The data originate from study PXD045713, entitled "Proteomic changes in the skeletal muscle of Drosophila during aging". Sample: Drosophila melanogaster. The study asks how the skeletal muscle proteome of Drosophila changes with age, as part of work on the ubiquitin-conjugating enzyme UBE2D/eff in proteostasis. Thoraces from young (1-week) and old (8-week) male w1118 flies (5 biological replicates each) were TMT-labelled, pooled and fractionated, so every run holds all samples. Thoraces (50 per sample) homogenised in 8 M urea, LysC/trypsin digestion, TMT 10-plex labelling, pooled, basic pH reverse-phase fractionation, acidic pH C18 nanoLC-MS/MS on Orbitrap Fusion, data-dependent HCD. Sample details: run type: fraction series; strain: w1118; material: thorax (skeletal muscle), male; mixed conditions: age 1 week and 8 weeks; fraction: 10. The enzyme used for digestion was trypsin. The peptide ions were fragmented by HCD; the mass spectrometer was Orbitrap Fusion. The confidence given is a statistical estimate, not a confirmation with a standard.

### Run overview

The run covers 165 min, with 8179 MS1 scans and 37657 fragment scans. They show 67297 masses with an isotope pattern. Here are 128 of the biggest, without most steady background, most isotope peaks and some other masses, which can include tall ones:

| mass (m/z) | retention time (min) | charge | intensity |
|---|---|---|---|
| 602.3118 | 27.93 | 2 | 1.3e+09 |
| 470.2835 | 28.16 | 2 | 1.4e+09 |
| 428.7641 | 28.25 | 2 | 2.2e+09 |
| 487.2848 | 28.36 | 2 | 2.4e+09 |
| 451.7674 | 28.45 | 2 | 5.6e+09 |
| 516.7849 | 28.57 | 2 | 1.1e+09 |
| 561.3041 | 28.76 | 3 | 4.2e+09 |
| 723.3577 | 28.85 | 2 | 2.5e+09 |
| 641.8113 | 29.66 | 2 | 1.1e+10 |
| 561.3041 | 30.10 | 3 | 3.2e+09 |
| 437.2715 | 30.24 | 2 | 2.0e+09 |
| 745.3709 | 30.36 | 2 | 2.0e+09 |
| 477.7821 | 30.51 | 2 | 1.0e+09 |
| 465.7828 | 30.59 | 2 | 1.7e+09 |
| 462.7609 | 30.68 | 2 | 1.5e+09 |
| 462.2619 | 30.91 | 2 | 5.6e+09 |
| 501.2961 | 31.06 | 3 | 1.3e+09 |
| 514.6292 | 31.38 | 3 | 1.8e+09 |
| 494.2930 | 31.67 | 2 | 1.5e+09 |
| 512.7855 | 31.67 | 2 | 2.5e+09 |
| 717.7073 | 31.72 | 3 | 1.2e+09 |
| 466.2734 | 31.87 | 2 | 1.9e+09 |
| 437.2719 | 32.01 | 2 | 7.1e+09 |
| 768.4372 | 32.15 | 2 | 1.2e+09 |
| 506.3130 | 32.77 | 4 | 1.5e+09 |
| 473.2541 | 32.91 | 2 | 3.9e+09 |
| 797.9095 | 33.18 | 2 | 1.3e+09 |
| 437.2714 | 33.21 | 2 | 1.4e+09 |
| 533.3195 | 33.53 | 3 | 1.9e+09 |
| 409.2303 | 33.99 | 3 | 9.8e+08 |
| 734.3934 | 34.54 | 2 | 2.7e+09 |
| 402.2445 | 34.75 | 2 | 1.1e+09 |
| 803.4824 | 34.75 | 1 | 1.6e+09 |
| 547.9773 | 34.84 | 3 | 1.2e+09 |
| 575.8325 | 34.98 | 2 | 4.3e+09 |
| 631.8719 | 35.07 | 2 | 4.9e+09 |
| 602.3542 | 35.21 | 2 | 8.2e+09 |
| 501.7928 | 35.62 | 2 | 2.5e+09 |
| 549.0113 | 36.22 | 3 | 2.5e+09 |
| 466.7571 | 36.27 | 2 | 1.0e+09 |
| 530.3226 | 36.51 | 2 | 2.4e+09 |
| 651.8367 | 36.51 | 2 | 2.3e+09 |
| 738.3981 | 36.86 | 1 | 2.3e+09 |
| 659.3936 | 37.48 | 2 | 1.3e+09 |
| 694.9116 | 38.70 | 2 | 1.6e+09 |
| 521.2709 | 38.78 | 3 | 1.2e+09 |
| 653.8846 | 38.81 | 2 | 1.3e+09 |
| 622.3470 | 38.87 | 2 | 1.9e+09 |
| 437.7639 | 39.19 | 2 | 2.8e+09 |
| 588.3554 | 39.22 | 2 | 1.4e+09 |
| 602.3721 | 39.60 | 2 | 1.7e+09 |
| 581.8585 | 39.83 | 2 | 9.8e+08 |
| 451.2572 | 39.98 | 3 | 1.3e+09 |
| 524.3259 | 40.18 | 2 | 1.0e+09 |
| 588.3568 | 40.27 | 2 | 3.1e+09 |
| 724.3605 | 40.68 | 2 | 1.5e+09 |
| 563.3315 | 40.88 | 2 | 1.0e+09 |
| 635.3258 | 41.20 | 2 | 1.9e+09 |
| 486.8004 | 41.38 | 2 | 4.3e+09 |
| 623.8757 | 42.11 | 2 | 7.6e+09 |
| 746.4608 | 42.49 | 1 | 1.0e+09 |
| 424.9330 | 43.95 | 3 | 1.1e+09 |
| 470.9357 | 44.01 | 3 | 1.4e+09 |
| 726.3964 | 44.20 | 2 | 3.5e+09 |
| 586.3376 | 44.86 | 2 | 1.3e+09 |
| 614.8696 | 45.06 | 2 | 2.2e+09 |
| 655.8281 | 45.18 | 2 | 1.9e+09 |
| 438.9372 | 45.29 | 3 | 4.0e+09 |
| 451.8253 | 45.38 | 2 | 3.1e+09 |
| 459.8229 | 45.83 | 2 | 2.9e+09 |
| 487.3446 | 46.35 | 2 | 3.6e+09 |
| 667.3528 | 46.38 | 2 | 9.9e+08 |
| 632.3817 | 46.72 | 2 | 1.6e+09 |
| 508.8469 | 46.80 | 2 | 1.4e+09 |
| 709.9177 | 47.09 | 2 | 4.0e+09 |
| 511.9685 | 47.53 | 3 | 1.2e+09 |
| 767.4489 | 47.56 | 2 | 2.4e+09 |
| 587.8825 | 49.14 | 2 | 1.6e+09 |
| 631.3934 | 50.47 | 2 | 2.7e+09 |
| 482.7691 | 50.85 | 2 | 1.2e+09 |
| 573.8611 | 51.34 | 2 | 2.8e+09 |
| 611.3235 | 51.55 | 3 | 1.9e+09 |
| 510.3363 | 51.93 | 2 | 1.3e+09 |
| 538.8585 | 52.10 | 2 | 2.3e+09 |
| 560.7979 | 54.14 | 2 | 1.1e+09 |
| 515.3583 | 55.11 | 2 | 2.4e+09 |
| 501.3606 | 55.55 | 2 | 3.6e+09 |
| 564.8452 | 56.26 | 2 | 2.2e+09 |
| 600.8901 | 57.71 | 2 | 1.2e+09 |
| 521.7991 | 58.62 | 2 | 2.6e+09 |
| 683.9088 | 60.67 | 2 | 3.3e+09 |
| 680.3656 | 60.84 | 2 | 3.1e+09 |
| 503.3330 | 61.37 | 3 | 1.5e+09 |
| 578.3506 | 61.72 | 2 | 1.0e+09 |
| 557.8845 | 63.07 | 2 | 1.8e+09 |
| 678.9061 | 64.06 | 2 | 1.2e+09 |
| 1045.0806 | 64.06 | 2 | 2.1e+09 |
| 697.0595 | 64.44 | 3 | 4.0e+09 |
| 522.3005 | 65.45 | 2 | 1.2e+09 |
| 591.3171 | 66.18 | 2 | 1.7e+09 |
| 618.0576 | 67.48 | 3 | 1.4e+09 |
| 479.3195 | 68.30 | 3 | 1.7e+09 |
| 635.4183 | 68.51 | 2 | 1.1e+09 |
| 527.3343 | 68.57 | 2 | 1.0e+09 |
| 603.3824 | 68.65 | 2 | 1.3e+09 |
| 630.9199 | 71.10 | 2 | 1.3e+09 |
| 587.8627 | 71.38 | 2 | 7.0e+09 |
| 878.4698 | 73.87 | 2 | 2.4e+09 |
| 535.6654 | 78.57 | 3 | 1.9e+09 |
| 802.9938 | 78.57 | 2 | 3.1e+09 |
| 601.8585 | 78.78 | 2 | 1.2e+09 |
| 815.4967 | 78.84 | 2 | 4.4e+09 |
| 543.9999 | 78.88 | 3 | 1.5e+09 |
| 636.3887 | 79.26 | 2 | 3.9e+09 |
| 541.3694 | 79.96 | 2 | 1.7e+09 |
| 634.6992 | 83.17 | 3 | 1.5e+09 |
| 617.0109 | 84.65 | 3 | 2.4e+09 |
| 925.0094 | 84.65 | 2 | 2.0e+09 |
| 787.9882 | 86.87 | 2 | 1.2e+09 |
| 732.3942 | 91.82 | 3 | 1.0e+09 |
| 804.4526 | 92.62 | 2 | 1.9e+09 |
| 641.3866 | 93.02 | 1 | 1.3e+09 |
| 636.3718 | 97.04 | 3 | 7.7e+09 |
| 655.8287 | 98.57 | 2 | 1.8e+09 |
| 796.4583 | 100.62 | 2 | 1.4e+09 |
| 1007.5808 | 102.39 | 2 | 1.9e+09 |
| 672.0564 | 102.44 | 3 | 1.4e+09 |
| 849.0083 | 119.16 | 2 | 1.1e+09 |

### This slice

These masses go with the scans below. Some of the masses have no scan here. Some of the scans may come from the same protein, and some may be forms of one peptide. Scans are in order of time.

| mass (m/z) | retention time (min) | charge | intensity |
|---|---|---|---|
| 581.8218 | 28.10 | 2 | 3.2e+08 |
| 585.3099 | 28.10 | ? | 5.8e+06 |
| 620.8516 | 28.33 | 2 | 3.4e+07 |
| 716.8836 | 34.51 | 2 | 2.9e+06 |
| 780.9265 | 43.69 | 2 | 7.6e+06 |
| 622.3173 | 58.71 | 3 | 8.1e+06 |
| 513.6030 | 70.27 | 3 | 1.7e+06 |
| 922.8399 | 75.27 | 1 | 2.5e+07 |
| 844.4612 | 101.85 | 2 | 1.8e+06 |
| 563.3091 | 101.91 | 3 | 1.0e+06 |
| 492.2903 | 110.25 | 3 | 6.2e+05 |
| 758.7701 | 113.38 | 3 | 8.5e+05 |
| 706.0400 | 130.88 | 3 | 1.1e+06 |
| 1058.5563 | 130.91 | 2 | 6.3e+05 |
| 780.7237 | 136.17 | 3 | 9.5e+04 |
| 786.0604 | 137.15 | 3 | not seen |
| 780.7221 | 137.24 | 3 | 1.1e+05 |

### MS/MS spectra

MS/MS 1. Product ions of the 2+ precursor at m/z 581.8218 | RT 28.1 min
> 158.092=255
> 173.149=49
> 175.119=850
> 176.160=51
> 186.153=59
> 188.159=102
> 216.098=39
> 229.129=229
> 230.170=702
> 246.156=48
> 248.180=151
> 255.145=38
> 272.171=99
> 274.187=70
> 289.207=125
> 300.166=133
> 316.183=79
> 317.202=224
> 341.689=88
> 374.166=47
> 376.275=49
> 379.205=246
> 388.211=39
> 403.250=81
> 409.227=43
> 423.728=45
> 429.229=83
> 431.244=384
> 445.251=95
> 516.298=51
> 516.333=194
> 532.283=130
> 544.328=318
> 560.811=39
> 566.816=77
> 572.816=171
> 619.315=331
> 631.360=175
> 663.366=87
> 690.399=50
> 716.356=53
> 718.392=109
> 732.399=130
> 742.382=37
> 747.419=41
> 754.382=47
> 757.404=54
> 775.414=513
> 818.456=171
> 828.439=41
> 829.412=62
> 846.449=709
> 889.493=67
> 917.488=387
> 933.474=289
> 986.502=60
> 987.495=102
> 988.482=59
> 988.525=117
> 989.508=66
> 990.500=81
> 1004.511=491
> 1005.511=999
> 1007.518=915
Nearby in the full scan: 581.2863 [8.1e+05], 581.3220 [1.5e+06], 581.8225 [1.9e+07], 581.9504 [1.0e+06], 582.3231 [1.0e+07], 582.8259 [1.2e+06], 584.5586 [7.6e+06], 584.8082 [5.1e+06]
Assignments: 158.092 (y1-NH3), 175.119 (y1), 216.098 (int(SGA)), 229.129 (y2-NH3), 230.170 (intact tag), 246.156 (y2), 289.207 (a1), 300.166 (y3-NH3), 317.202 (b1), 403.250 (a2), 423.728 (y9 2+), 431.244 (b2), 445.251 (y5), 516.333 (a3), 532.283 (y6), 544.328 (b3), 572.816 (parent-H2O 2+), 619.315 (y7), 631.360 (b4), 690.399 (a5), 718.392 (b5), 732.399 (y8), 747.419 (a6), 757.404 (b6-H2O), 775.414 (b6), 818.456 (a7), 828.439 (b7-H2O), 846.449 (b7), 889.493 (a8), 917.488 (b8), 988.525 (b9)
Best match: [TMT6plex]-SNISSGAAAR (99%)
Protein: Endophilin B, isoform A (EndoB, Q8SYD9)

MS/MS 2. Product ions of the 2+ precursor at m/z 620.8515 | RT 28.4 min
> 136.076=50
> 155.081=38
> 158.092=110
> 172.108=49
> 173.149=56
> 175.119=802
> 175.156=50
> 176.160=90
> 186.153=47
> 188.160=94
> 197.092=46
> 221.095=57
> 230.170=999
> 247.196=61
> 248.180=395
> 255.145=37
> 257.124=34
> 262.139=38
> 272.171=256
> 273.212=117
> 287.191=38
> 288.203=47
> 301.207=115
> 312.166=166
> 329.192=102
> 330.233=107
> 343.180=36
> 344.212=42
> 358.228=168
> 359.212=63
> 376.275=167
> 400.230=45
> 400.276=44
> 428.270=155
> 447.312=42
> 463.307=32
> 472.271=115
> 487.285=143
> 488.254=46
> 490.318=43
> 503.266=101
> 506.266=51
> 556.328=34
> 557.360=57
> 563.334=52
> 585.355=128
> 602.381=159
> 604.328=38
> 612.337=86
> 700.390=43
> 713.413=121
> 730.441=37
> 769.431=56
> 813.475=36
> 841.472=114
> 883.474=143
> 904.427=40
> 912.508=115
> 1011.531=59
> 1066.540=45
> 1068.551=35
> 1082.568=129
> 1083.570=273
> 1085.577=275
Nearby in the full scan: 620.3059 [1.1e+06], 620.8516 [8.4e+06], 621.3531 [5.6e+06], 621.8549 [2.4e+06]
Assignments: 158.092 (y1-NH3), 175.119 (y1), 230.170 (intact tag), 312.166 (y3-NH3), 329.192 (y3), 330.233 (a1), 358.228 (b1), 400.230 (y4), 472.271 (b2), 557.360 (a3), 585.355 (b3), 612.337 (parent-NH3 2+), 713.413 (b4), 769.431 (y7), 813.475 (a5), 841.472 (b5), 883.474 (y8), 912.508 (b6)
Best match: [TMT6plex]-QNLQQAPGR (98%)
Protein: SD06626p (Chro, Q8T9D1)

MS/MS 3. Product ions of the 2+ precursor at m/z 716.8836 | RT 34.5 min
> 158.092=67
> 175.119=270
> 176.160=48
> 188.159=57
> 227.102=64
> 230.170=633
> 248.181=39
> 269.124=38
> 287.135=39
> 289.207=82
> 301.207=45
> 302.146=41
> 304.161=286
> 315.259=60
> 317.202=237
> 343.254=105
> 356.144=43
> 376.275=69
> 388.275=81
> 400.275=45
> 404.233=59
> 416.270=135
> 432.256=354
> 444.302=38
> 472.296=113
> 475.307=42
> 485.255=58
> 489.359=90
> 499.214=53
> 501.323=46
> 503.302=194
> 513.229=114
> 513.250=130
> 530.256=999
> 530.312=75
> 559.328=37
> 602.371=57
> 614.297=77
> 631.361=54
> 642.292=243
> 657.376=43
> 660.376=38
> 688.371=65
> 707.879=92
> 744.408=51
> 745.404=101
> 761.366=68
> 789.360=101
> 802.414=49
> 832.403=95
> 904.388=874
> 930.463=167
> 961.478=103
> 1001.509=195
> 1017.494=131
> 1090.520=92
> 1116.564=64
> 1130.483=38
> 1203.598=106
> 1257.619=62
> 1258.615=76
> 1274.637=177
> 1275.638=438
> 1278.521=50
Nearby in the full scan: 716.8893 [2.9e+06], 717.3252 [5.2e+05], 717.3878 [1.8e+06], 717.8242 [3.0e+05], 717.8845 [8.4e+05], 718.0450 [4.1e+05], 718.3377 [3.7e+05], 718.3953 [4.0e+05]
Assignments: 158.092 (y1-NH3), 175.119 (y1), 230.170 (intact tag), 287.135 (int(GSAA)), 289.207 (a1), 302.146 (y3-NH3), 317.202 (b1), 388.275 (a2), 416.270 (b2), 432.256 (y4), 475.307 (a3), 499.214 (int(PGSAAD)), 503.302 (b3), 530.256 (y5-NH3), 657.376 (b5), 707.879 (parent-H2O 2+), 744.408 (b6), 930.463 (y10), 1001.509 (b9), 1017.494 (y11), 1116.564 (y12)
Best match: [TMT6plex]-SVSPGSAADLSGR (99%)
Protein: Patj homolog (Patj, Q9NB04)

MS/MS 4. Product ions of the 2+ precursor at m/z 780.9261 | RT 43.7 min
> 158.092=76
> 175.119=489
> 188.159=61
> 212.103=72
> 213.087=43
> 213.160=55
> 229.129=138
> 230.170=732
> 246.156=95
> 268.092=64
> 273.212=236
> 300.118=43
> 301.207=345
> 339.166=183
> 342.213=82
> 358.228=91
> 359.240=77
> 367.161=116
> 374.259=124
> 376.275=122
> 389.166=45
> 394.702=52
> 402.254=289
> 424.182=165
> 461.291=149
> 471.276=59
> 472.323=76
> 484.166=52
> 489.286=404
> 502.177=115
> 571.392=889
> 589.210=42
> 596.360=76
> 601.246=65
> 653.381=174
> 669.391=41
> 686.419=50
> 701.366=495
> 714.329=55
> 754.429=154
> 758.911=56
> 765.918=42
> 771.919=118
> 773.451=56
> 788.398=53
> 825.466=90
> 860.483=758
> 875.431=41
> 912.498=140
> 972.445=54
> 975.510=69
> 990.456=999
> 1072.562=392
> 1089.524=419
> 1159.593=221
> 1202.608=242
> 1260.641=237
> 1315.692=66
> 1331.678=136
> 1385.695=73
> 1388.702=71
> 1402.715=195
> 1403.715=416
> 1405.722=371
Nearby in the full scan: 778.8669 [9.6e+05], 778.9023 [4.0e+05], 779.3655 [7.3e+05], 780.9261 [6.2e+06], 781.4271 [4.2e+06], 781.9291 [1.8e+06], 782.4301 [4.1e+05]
Assignments: 158.092 (y1-NH3), 175.119 (y1), 213.087 (int(PD)), 213.160 (int(VI)), 229.129 (y2-NH3), 230.170 (intact tag), 246.156 (y2), 273.212 (a1), 300.118 (int(SPD)), 301.207 (b1), 342.213 (y3-NH3), 359.240 (y3), 374.259 (a2), 389.166 (int(SSDV)), 402.254 (b2), 461.291 (a3), 471.276 (b3-H2O), 472.323 (y4), 489.286 (b3), 502.177 (int(PDSSD)), 571.392 (y5), 601.246 (int(PDSSDV)), 669.391 (y6-NH3), 686.419 (y6), 701.366 (b5), 771.919 (parent-H2O 2+), 773.451 (y7), 788.398 (b6), 860.483 (y8), 875.431 (b7), 972.445 (b8-H2O), 975.510 (y9), 990.456 (b8), 1072.562 (y10), 1089.524 (b9), 1159.593 (y11), 1202.608 (b10), 1260.641 (y12), 1315.692 (b11)
Best match: [TMT6plex]-ATSPDSSDVIIAR (99%)
Protein: Cuticular protein 49Ae (Cpr49Ae, Q95RB2)

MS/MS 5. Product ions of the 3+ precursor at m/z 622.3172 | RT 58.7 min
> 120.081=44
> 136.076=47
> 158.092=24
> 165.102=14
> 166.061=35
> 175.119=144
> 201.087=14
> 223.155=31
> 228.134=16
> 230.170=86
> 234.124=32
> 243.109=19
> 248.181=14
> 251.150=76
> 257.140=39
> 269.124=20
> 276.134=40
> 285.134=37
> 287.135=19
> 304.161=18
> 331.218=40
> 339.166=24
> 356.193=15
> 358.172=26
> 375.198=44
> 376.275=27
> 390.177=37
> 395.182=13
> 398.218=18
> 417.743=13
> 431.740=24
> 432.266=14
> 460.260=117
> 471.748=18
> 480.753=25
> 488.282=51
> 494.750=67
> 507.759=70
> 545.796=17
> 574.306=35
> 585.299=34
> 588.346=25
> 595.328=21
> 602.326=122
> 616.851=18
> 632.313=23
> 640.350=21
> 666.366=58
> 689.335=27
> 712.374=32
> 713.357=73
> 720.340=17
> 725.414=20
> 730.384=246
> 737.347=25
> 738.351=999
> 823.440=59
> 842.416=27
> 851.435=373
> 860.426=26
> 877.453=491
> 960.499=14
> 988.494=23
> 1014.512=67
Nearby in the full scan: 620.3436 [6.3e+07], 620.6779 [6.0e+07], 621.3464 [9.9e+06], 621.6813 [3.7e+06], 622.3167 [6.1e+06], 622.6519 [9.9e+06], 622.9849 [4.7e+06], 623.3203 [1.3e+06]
Assignments: 120.081 (imm(F)), 136.076 (imm(Y)), 158.092 (y1-NH3), 175.119 (y1), 201.087 (int(AE)), 223.155 (int(LH-CO)), 228.134 (int(NL)), 230.170 (intact tag), 243.109 (int(QN)), 251.150 (int(LH)), 257.140 (int(HF-CO)), 276.134 (int(FQ)), 285.134 (int(HF)), 287.135 (y2-NH3), 304.161 (y2), 331.218 (b1), 356.193 (int(QNL)), 358.172 (y3-NH3), 375.198 (y3), 390.177 (int(FQN)), 398.218 (int(LHF)), 432.266 (a2), 460.260 (b2), 488.282 (y4), 494.750 (b6 2+), 507.759 (y8 2+), 585.299 (y5-NH3), 595.328 (a3), 602.326 (y5), 632.313 (b8 2+), 689.335 (b9 2+), 712.374 (y6-H2O), 713.357 (y6-NH3), 720.340 (b4-H2O), 730.384 (y6), 738.351 (b4), 823.440 (a5), 851.435 (b5), 860.426 (y7-NH3), 877.453 (y7), 960.499 (a6), 988.494 (b6), 1014.512 (y8)
Best match: [TMT6plex]-TEYDLHFQNLAER (99%)
Protein: Endophilin B, isoform A (EndoB, Q8SYD9)

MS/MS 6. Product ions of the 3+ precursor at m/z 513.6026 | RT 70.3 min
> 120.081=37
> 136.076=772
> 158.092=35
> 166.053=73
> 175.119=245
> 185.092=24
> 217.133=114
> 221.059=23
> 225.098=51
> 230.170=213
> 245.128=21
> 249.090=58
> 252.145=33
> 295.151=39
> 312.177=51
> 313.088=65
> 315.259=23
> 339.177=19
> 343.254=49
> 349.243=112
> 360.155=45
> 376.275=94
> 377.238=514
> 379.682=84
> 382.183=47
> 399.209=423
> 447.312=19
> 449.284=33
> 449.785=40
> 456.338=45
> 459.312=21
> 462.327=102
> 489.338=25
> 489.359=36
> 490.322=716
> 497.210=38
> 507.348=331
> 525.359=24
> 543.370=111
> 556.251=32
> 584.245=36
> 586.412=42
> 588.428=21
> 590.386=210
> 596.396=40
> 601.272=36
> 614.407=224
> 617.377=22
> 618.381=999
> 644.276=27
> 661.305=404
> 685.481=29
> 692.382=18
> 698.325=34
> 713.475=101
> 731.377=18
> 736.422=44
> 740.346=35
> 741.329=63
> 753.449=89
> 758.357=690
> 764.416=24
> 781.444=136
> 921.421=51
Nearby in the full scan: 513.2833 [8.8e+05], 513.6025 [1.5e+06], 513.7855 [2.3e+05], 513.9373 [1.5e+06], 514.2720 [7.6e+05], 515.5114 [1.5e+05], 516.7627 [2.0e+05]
Assignments: 120.081 (imm(F)), 136.076 (imm(Y)), 158.092 (y1-NH3), 175.119 (y1), 217.133 (int(PF-CO)), 225.098 (int(SH)), 230.170 (intact tag), 245.128 (int(PF)), 295.151 (y2-NH3), 312.177 (y2), 349.243 (a1), 360.155 (int(PFD)), 377.238 (b1), 379.682 (y6 2+), 382.183 (y3-NH3), 399.209 (y3), 462.327 (a2), 490.322 (b2), 497.210 (y4-NH3), 584.245 (int(PFDSH)), 590.386 (a3), 618.381 (b3), 644.276 (y5-NH3), 661.305 (y5), 740.346 (y6-H2O), 741.329 (y6-NH3), 753.449 (a4), 758.357 (y6), 764.416 (b4-NH3), 781.444 (b4), 921.421 (y7)
Best match: [TMT6plex]-FLQYPFDSHR (99%)
Protein: RNA polymerase II-associated factor 1 homolog (atms, Q9VN55)

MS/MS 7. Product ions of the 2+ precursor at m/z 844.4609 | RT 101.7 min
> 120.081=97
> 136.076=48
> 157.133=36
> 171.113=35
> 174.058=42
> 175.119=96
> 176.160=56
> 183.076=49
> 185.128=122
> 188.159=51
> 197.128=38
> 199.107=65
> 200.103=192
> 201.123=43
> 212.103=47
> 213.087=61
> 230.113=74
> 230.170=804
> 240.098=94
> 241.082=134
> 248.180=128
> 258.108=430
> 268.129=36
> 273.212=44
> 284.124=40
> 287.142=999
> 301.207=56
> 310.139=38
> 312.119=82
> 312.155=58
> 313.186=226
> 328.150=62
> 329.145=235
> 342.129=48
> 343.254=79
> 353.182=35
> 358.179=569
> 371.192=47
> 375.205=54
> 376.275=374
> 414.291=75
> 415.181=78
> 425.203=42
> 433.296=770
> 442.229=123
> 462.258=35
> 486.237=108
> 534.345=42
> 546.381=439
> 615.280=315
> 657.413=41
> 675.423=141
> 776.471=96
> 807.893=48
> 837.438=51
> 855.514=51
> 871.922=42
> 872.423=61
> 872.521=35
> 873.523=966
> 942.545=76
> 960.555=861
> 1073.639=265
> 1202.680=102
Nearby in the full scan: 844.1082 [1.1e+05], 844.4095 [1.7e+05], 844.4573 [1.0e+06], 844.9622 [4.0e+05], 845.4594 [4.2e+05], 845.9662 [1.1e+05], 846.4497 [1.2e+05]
Assignments: 157.133 (int(LA-CO)), 171.113 (int(IG)), 174.058 (b1), 185.128 (int(LA)), 199.107 (int(PT)), 200.103 (int(AQ)), 201.123 (int(IS)), 230.113 (int(QE-CO)), 230.170 (intact tag), 240.098 (int(QE-H2O)), 258.108 (int(QE)), 287.142 (b2), 310.139 (int(PTE-H2O)), 313.186 (int(LAQ)), 328.150 (int(PTE)), 329.145 (int(AQE)), 353.182 (int(QEI-H2O)), 358.179 (b3), 371.192 (int(QEI)), 376.275 (y1), 415.181 (int(SPTE)), 433.296 (y2), 442.229 (int(LAQE)), 486.237 (b4), 546.381 (y3), 615.280 (b5), 657.413 (y4-H2O), 675.423 (y4), 776.471 (y5), 855.514 (y6-H2O), 873.523 (y6), 942.545 (y7-H2O), 960.555 (y7), 1073.639 (y8), 1202.680 (y9)
Best match: [Acetyl]-MLAQEISPTEIGK[TMT6plex] (99%)
Protein: SD06626p (Chro, Q8T9D1)

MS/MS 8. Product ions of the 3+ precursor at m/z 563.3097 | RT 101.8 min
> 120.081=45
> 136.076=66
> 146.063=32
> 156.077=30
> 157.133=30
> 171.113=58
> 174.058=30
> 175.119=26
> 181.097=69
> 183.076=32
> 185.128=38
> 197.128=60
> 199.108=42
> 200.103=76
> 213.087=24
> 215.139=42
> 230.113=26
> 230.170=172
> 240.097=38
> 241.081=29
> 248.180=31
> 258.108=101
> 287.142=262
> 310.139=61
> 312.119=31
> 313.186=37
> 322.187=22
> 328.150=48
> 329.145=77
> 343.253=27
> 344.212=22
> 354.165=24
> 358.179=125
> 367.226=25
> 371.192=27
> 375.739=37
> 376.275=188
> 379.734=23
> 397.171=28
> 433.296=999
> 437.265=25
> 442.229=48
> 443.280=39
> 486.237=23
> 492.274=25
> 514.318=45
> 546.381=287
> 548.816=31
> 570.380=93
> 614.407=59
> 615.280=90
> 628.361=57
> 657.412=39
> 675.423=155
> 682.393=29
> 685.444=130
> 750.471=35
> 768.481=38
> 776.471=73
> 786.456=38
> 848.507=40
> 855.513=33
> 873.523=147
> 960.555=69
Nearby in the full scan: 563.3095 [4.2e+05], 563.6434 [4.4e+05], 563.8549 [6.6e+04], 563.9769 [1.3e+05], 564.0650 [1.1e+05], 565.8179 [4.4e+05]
The same neutral mass as scan 7, in a different charge state and at about the same time. Shared peaks include that scan's b5, y1, y2, y3, y4, y5, y6 and y7.
Assignments: 146.063 (a1), 157.133 (int(LA-CO)), 171.113 (int(IG)), 174.058 (b1), 181.097 (int(PT-H2O)), 185.128 (int(LA)), 199.108 (int(PT)), 200.103 (int(AQ)), 230.113 (int(QE-CO)), 230.170 (intact tag), 240.097 (int(QE-H2O)), 258.108 (int(QE)), 287.142 (b2), 310.139 (int(PTE-H2O)), 313.186 (int(LAQ)), 328.150 (int(PTE)), 329.145 (int(AQE)), 358.179 (b3), 371.192 (int(QEI)), 376.275 (y1), 379.734 (y5-H2O 2+), 433.296 (y2), 437.265 (y6 2+), 442.229 (int(LAQE)), 486.237 (b4), 546.381 (y3), 615.280 (b5), 657.412 (y4-H2O), 675.423 (y4), 776.471 (y5), 855.513 (y6-H2O), 873.523 (y6), 960.555 (y7)
Best match: [Acetyl]-MLAQEISPTEIGK[TMT6plex] (99%)
Protein: SD06626p (Chro, Q8T9D1)

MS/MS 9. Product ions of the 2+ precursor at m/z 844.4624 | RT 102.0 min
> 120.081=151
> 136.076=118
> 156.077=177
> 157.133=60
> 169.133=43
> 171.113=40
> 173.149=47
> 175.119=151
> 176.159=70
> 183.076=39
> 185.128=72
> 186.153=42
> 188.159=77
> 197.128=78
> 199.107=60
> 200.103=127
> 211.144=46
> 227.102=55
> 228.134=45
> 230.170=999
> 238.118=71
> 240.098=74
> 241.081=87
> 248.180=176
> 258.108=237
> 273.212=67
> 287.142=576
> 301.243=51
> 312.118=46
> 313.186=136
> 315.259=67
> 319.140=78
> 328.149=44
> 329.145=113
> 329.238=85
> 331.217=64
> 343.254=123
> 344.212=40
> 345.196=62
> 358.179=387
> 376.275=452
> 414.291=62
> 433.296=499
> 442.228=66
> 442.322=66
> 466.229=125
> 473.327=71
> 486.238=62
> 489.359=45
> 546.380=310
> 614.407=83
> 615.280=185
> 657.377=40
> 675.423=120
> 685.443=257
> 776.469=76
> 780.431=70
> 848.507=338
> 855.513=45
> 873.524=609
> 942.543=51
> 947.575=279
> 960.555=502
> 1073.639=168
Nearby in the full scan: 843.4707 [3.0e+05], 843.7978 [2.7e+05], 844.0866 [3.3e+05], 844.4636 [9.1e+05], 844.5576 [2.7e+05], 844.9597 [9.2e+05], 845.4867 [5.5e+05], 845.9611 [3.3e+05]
The same neutral mass as scan 8, at another charge and at about the same time. Recurring here: that scan's b5, y1, y2, y3, y4, y5, y6 and y7.
Assignments: 157.133 (int(LA-CO)), 171.113 (int(IG)), 185.128 (int(LA)), 199.107 (int(PT)), 200.103 (int(AQ)), 230.170 (intact tag), 240.098 (int(QE-H2O)), 258.108 (int(QE)), 287.142 (b2), 313.186 (int(LAQ)), 328.149 (int(PTE)), 329.145 (int(AQE)), 358.179 (b3), 376.275 (y1), 433.296 (y2), 442.228 (int(LAQE)), 486.238 (b4), 546.380 (y3), 615.280 (b5), 675.423 (y4), 776.469 (y5), 855.513 (y6-H2O), 873.524 (y6), 942.543 (y7-H2O), 960.555 (y7), 1073.639 (y8)
Best match: [Acetyl]-MLAQEISPTEIGK[TMT6plex] (99%)
Protein: SD06626p (Chro, Q8T9D1)

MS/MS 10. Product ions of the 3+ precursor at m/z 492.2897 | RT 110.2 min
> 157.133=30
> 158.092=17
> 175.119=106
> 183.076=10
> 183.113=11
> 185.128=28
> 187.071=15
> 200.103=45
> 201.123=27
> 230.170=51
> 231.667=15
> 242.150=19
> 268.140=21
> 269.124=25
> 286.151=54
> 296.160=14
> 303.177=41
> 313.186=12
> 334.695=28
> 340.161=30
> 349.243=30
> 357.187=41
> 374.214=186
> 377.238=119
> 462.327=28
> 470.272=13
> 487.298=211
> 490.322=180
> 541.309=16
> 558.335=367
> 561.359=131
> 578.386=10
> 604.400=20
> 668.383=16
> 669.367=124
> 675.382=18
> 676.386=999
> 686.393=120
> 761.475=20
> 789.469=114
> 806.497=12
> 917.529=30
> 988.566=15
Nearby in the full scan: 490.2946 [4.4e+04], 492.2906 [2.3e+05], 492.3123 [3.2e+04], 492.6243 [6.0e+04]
Assignments: 157.133 (int(IA-CO)), 158.092 (y1-NH3), 175.119 (y1), 185.128 (int(IA)), 187.071 (int(AD)), 200.103 (int(QA)), 230.170 (intact tag), 242.150 (int(LQ)), 286.151 (y2-NH3), 303.177 (y2), 313.186 (int(LQA)), 349.243 (a1), 357.187 (y3-NH3), 374.214 (y3), 377.238 (b1), 462.327 (a2), 470.272 (y4-NH3), 487.298 (y4), 490.322 (b2), 541.309 (y5-NH3), 558.335 (y5), 561.359 (b3), 669.367 (y6-NH3), 676.386 (b4), 686.393 (y6), 761.475 (a5), 789.469 (b5), 917.529 (b6), 988.566 (b7)
Best match: [TMT6plex]-FIADLQALAQR (99%)
Protein: Uridine 5'-monophosphate synthase (r-l, Q01637)

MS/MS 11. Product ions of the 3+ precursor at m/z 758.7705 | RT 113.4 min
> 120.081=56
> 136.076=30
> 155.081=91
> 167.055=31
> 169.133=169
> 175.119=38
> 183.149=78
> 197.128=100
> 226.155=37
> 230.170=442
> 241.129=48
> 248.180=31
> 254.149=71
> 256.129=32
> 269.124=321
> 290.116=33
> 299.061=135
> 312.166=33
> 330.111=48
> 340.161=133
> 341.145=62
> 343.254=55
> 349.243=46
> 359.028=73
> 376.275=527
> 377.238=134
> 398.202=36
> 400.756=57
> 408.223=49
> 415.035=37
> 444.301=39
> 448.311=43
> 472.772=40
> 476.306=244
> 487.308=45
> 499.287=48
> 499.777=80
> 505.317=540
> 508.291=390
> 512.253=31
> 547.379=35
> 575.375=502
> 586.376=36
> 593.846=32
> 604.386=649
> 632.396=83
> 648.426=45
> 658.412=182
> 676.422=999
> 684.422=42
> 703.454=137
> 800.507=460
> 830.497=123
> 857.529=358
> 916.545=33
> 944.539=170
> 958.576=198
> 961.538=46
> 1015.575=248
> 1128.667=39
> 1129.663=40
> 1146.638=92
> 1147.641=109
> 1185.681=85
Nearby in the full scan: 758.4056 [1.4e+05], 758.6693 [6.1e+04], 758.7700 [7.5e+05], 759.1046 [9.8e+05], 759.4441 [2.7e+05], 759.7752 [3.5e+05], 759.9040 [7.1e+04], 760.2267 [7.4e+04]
Assignments: 120.081 (imm(F)), 155.081 (int(PG)), 169.133 (int(PV-CO)), 197.128 (int(PV)), 230.170 (intact tag), 254.149 (int(GPV)), 256.129 (int(TPG)), 269.124 (int(PGN)), 290.116 (int(GMT)), 340.161 (int(PGNA)), 349.243 (a1), 376.275 (y1), 377.238 (b1), 400.756 (y5 2+), 448.311 (a2), 476.306 (b2), 487.308 (y2-H2O), 505.317 (y2), 547.379 (a3), 575.375 (b3), 586.376 (y3-H2O), 604.386 (y3), 648.426 (a4), 658.412 (b4-H2O), 676.422 (b4), 703.454 (y4), 800.507 (y5), 830.497 (b6), 857.529 (y6), 916.545 (a7), 944.539 (b7), 958.576 (y7), 1015.575 (b8), 1128.667 (b9), 1129.663 (b9 M+1), 1146.638 (y9), 1147.641 (y9 M+1), 1185.681 (b10)
Best match: [TMT6plex]-FVVTPGNALGMTGPVVEK[TMT6plex] (99%)
Protein: 2',5'-phosphodiesterase 12 (CG31759-RC, B5RJE2)

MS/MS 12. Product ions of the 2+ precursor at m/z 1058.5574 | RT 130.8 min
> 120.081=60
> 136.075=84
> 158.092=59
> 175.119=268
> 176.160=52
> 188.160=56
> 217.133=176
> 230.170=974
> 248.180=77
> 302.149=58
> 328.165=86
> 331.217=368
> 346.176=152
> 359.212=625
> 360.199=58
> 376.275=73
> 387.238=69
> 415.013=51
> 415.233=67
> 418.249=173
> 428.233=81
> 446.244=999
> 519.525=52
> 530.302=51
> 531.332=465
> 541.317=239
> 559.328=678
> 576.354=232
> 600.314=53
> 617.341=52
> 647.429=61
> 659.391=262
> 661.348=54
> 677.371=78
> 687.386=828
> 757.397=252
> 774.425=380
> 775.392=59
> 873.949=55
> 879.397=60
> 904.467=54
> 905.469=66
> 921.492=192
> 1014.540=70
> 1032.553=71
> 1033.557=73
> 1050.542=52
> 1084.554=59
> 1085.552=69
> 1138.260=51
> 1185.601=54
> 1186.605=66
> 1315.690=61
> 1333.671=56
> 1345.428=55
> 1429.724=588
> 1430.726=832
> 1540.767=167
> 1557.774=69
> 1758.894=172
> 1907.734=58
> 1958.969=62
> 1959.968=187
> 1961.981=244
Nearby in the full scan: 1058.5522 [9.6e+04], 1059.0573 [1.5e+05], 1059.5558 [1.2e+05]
Assignments: 120.081 (imm(F)), 136.075 (imm(Y)), 158.092 (y1-NH3), 175.119 (y1), 230.170 (intact tag), 302.149 (int(PFG)), 328.165 (int(PFT-H2O)), 331.217 (a1), 346.176 (int(PFT)), 359.212 (b1), 360.199 (y3), 415.233 (int(PFGL)), 418.249 (a2), 428.233 (b2-H2O), 446.244 (b2), 530.302 (y5), 531.332 (a3), 541.317 (b3-H2O), 559.328 (b3), 600.314 (int(PFGLGQ)), 659.391 (a4), 677.371 (y6), 687.386 (b4), 757.397 (y7-NH3), 774.425 (y7), 904.467 (y8-NH3), 921.492 (y8), 1014.540 (b7-H2O), 1032.553 (b7), 1033.557 (b7 M+1), 1084.554 (y9), 1085.552 (y9 M+1), 1185.601 (y10), 1186.605 (y10 M+1), 1429.724 (y12), 1430.726 (y12 M+1), 1540.767 (y13-NH3), 1557.774 (y13)
Best match: [TMT6plex]-ESIQPFTYFPFGLGQR (99%)
Protein: Probable cytochrome P450 9f2 (Cyp9f2, Q9VG82)

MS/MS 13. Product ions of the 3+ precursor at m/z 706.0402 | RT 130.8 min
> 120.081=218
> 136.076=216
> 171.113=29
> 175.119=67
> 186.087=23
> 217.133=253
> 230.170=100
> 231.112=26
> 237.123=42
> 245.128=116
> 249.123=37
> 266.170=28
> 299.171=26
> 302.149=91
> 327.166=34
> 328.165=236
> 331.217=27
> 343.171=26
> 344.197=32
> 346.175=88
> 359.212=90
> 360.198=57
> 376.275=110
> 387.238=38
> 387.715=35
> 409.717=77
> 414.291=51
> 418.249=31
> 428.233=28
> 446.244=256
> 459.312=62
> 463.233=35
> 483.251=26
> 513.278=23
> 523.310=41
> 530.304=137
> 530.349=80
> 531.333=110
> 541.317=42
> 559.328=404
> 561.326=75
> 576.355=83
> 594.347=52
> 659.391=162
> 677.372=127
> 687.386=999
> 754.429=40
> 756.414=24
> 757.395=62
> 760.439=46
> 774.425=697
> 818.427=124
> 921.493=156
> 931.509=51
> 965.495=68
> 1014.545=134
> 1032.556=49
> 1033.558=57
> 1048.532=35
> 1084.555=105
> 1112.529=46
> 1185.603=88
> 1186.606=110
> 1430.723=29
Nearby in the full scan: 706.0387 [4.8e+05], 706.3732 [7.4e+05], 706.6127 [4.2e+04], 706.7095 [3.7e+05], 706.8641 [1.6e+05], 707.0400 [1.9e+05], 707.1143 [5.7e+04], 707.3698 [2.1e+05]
The same neutral mass as scan 12, in a different charge state and at about the same time. Shared peaks include scan 12's y1, y3, y5, y6, y7, y8, y9 and y10.
Assignments: 120.081 (imm(F)), 136.076 (imm(Y)), 171.113 (int(GL)), 175.119 (y1), 186.087 (int(GQ)), 217.133 (int(PF-CO)), 230.170 (intact tag), 231.112 (int(FT-H2O)), 245.128 (int(PF)), 249.123 (int(FT)), 299.171 (int(LGQ)), 302.149 (int(PFG)), 328.165 (int(PFT-H2O)), 331.217 (a1), 343.171 (y3-NH3), 346.175 (int(PFT)), 359.212 (b1), 360.198 (y3), 387.715 (y7 2+), 418.249 (a2), 428.233 (b2-H2O), 446.244 (b2), 513.278 (y5-NH3), 530.304 (y5), 531.333 (a3), 541.317 (b3-H2O), 559.328 (b3), 659.391 (a4), 677.372 (y6), 687.386 (b4), 757.395 (y7-NH3), 774.425 (y7), 921.493 (y8), 931.509 (b6), 1014.545 (b7-H2O), 1032.556 (b7), 1033.558 (b7 M+1), 1084.555 (y9), 1185.603 (y10), 1186.606 (y10 M+1)
Best match: [TMT6plex]-ESIQPFTYFPFGLGQR (99%)
Protein: Probable cytochrome P450 9f2 (Cyp9f2, Q9VG82)

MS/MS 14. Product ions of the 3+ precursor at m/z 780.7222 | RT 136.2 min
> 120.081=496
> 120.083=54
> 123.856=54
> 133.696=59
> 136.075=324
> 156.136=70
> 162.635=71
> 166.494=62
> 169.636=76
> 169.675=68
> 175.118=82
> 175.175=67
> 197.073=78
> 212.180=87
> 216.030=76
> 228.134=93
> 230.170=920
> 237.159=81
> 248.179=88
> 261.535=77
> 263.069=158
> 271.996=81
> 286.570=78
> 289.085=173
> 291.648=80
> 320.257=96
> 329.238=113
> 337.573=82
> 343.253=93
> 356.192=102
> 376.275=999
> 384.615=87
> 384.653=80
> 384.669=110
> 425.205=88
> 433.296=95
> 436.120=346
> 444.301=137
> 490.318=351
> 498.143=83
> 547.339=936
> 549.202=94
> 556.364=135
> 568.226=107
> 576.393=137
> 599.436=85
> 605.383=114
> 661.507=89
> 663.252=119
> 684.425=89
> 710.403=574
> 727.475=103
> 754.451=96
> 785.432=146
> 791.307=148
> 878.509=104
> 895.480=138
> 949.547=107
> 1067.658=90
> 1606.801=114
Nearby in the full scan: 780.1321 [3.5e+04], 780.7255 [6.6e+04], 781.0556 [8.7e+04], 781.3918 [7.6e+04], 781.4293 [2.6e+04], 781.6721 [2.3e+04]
Assignments: 136.075 (imm(Y)), 228.134 (int(LN)), 230.170 (intact tag), 263.069 (int(DM[Oxidation])), 289.085 (b2), 356.192 (int(LNQ)), 376.275 (y1), 433.296 (y2), 436.120 (b3), 490.318 (y3), 547.339 (y4), 549.202 (b4), 663.252 (b5), 710.403 (y5), 791.307 (b6), 895.480 (y8)
Best match: [Acetyl]-MDM[Oxidation]LNQILSINNGGAYGGGK[TMT6plex] (95%)
Protein: Synaptogyrin (Syngr, Q7JYV2)

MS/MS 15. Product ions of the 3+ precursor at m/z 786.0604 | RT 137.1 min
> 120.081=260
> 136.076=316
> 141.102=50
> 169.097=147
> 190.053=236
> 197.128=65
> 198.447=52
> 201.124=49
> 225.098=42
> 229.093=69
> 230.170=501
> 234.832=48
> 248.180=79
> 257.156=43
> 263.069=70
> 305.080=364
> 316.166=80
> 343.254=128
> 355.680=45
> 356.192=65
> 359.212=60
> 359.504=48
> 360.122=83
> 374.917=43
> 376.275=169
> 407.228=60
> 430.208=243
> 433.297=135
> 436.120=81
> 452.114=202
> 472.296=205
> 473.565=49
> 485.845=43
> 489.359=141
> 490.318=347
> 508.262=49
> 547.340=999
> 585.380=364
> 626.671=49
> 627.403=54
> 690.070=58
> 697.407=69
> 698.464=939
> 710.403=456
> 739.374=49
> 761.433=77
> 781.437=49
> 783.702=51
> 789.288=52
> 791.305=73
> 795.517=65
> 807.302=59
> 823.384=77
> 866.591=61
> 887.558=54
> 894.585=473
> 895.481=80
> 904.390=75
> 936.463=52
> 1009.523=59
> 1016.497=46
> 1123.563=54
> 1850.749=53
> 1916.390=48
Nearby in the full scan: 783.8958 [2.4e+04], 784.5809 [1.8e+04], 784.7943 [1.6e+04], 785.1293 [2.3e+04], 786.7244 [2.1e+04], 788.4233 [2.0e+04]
Compared with scan 14, the neutral mass is about 16.01 Da heavier. The peaks in common include that scan's y1, y2, y3, y4, y5 and y8.
Assignments: 136.076 (imm(Y)), 190.053 (b1), 229.093 (int(NGG)), 230.170 (intact tag), 305.080 (b2), 356.192 (int(LNQ)), 376.275 (y1), 433.297 (y2), 452.114 (b3), 490.318 (y3), 547.340 (y4), 710.403 (y5), 781.437 (y6), 789.288 (b6-H2O), 807.302 (b6), 895.481 (y8), 1009.523 (y9), 1123.563 (y10)
Best match: [Acetyl]-M[Oxidation]DM[Oxidation]LNQILSINNGGAYGGGK[TMT6plex] (90%)
Protein: Synaptogyrin (Syngr, Q7JYV2)

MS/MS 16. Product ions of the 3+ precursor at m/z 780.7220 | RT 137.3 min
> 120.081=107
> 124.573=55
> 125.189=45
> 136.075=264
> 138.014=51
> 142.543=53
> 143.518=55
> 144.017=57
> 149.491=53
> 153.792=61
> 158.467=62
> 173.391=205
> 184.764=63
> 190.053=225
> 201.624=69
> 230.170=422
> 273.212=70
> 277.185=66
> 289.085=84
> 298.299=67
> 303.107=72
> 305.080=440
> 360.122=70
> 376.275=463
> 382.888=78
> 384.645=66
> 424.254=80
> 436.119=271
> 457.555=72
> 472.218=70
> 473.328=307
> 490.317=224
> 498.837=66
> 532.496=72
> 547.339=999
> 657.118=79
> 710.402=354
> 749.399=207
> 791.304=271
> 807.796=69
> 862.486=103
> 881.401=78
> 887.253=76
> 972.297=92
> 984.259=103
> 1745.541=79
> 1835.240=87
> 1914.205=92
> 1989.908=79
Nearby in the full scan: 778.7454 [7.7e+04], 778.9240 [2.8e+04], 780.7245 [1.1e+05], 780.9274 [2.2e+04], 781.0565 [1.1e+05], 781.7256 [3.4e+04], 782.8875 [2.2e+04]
The same precursor as scan 14. A modification may sit on another residue here, which would move the fragments between the two sites. Recurring here: scan 14's b3, b6, y1, y3, y4 and y5.
Assignments: 136.075 (imm(Y)), 190.053 (b1), 230.170 (intact tag), 305.080 (b2), 376.275 (y1), 436.119 (b3), 490.317 (y3), 547.339 (y4), 710.402 (y5), 791.304 (b6)
Best match: [Acetyl]-M[Oxidation]DMLNQILSINNGGAYGGGK[TMT6plex] (85%); else [Acetyl]-MDM[Oxidation]LNQILSINNGGAYGGGK[TMT6plex] (5%)
These differ only in where the modification sits.
Protein: Synaptogyrin (Syngr, Q7JYV2)

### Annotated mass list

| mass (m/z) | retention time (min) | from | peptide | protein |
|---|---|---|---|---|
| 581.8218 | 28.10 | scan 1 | [TMT6plex]-SNISSGAAAR | EndoB |
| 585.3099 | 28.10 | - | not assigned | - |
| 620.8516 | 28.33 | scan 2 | [TMT6plex]-QNLQQAPGR | Chro |
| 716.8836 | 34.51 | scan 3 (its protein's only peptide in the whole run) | [TMT6plex]-SVSPGSAADLSGR | Patj (rests on one peptide) |
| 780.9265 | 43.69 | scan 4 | [TMT6plex]-ATSPDSSDVIIAR | Cpr49Ae |
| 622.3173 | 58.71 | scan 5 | [TMT6plex]-TEYDLHFQNLAER | EndoB |
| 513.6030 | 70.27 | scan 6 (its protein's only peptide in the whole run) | [TMT6plex]-FLQYPFDSHR | atms (rests on one peptide) |
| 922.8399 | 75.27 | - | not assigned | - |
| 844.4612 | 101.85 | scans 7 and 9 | [Acetyl]-MLAQEISPTEIGK[TMT6plex] | Chro |
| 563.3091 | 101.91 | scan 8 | [Acetyl]-MLAQEISPTEIGK[TMT6plex] | Chro |
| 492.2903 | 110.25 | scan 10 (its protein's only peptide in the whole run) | [TMT6plex]-FIADLQALAQR | r-l (rests on one peptide) |
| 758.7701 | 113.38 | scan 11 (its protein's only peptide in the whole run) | [TMT6plex]-FVVTPGNALGMTGPVVEK[TMT6plex] | 2',5'-phosphodiesterase 12 (B5RJE2) (rests on one peptide) |
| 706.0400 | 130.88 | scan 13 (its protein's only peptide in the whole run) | [TMT6plex]-ESIQPFTYFPFGLGQR | Cyp9f2 (rests on one peptide) |
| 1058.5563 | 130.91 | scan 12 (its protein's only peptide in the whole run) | [TMT6plex]-ESIQPFTYFPFGLGQR | Cyp9f2 (rests on one peptide) |
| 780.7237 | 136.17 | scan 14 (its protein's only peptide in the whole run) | [Acetyl]-MDM[Oxidation]LNQILSINNGGAYGGGK[TMT6plex] | Syngr (rests on one peptide) |
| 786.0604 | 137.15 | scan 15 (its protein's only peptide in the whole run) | [Acetyl]-M[Oxidation]DM[Oxidation]LNQILSINNGGAYGGGK[TMT6plex] | Syngr (rests on one peptide) |
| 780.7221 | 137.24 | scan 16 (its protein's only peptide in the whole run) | [Acetyl]-M[Oxidation]DMLNQILSINNGGAYGGGK[TMT6plex] (site uncertain) | Syngr (rests on one peptide) |

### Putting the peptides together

- Scans 1 and 5: 2 peptides of Endophilin B, isoform A (EndoB, Q8SYD9). These scans cover residues 38-50 and 288-297 of its 390 residues.
- Scans 2, 7, 8 and 9: 2 peptides of SD06626p (Chro, Q8T9D1). These scans cover residues 1-13 and 579-587 of its 926 residues.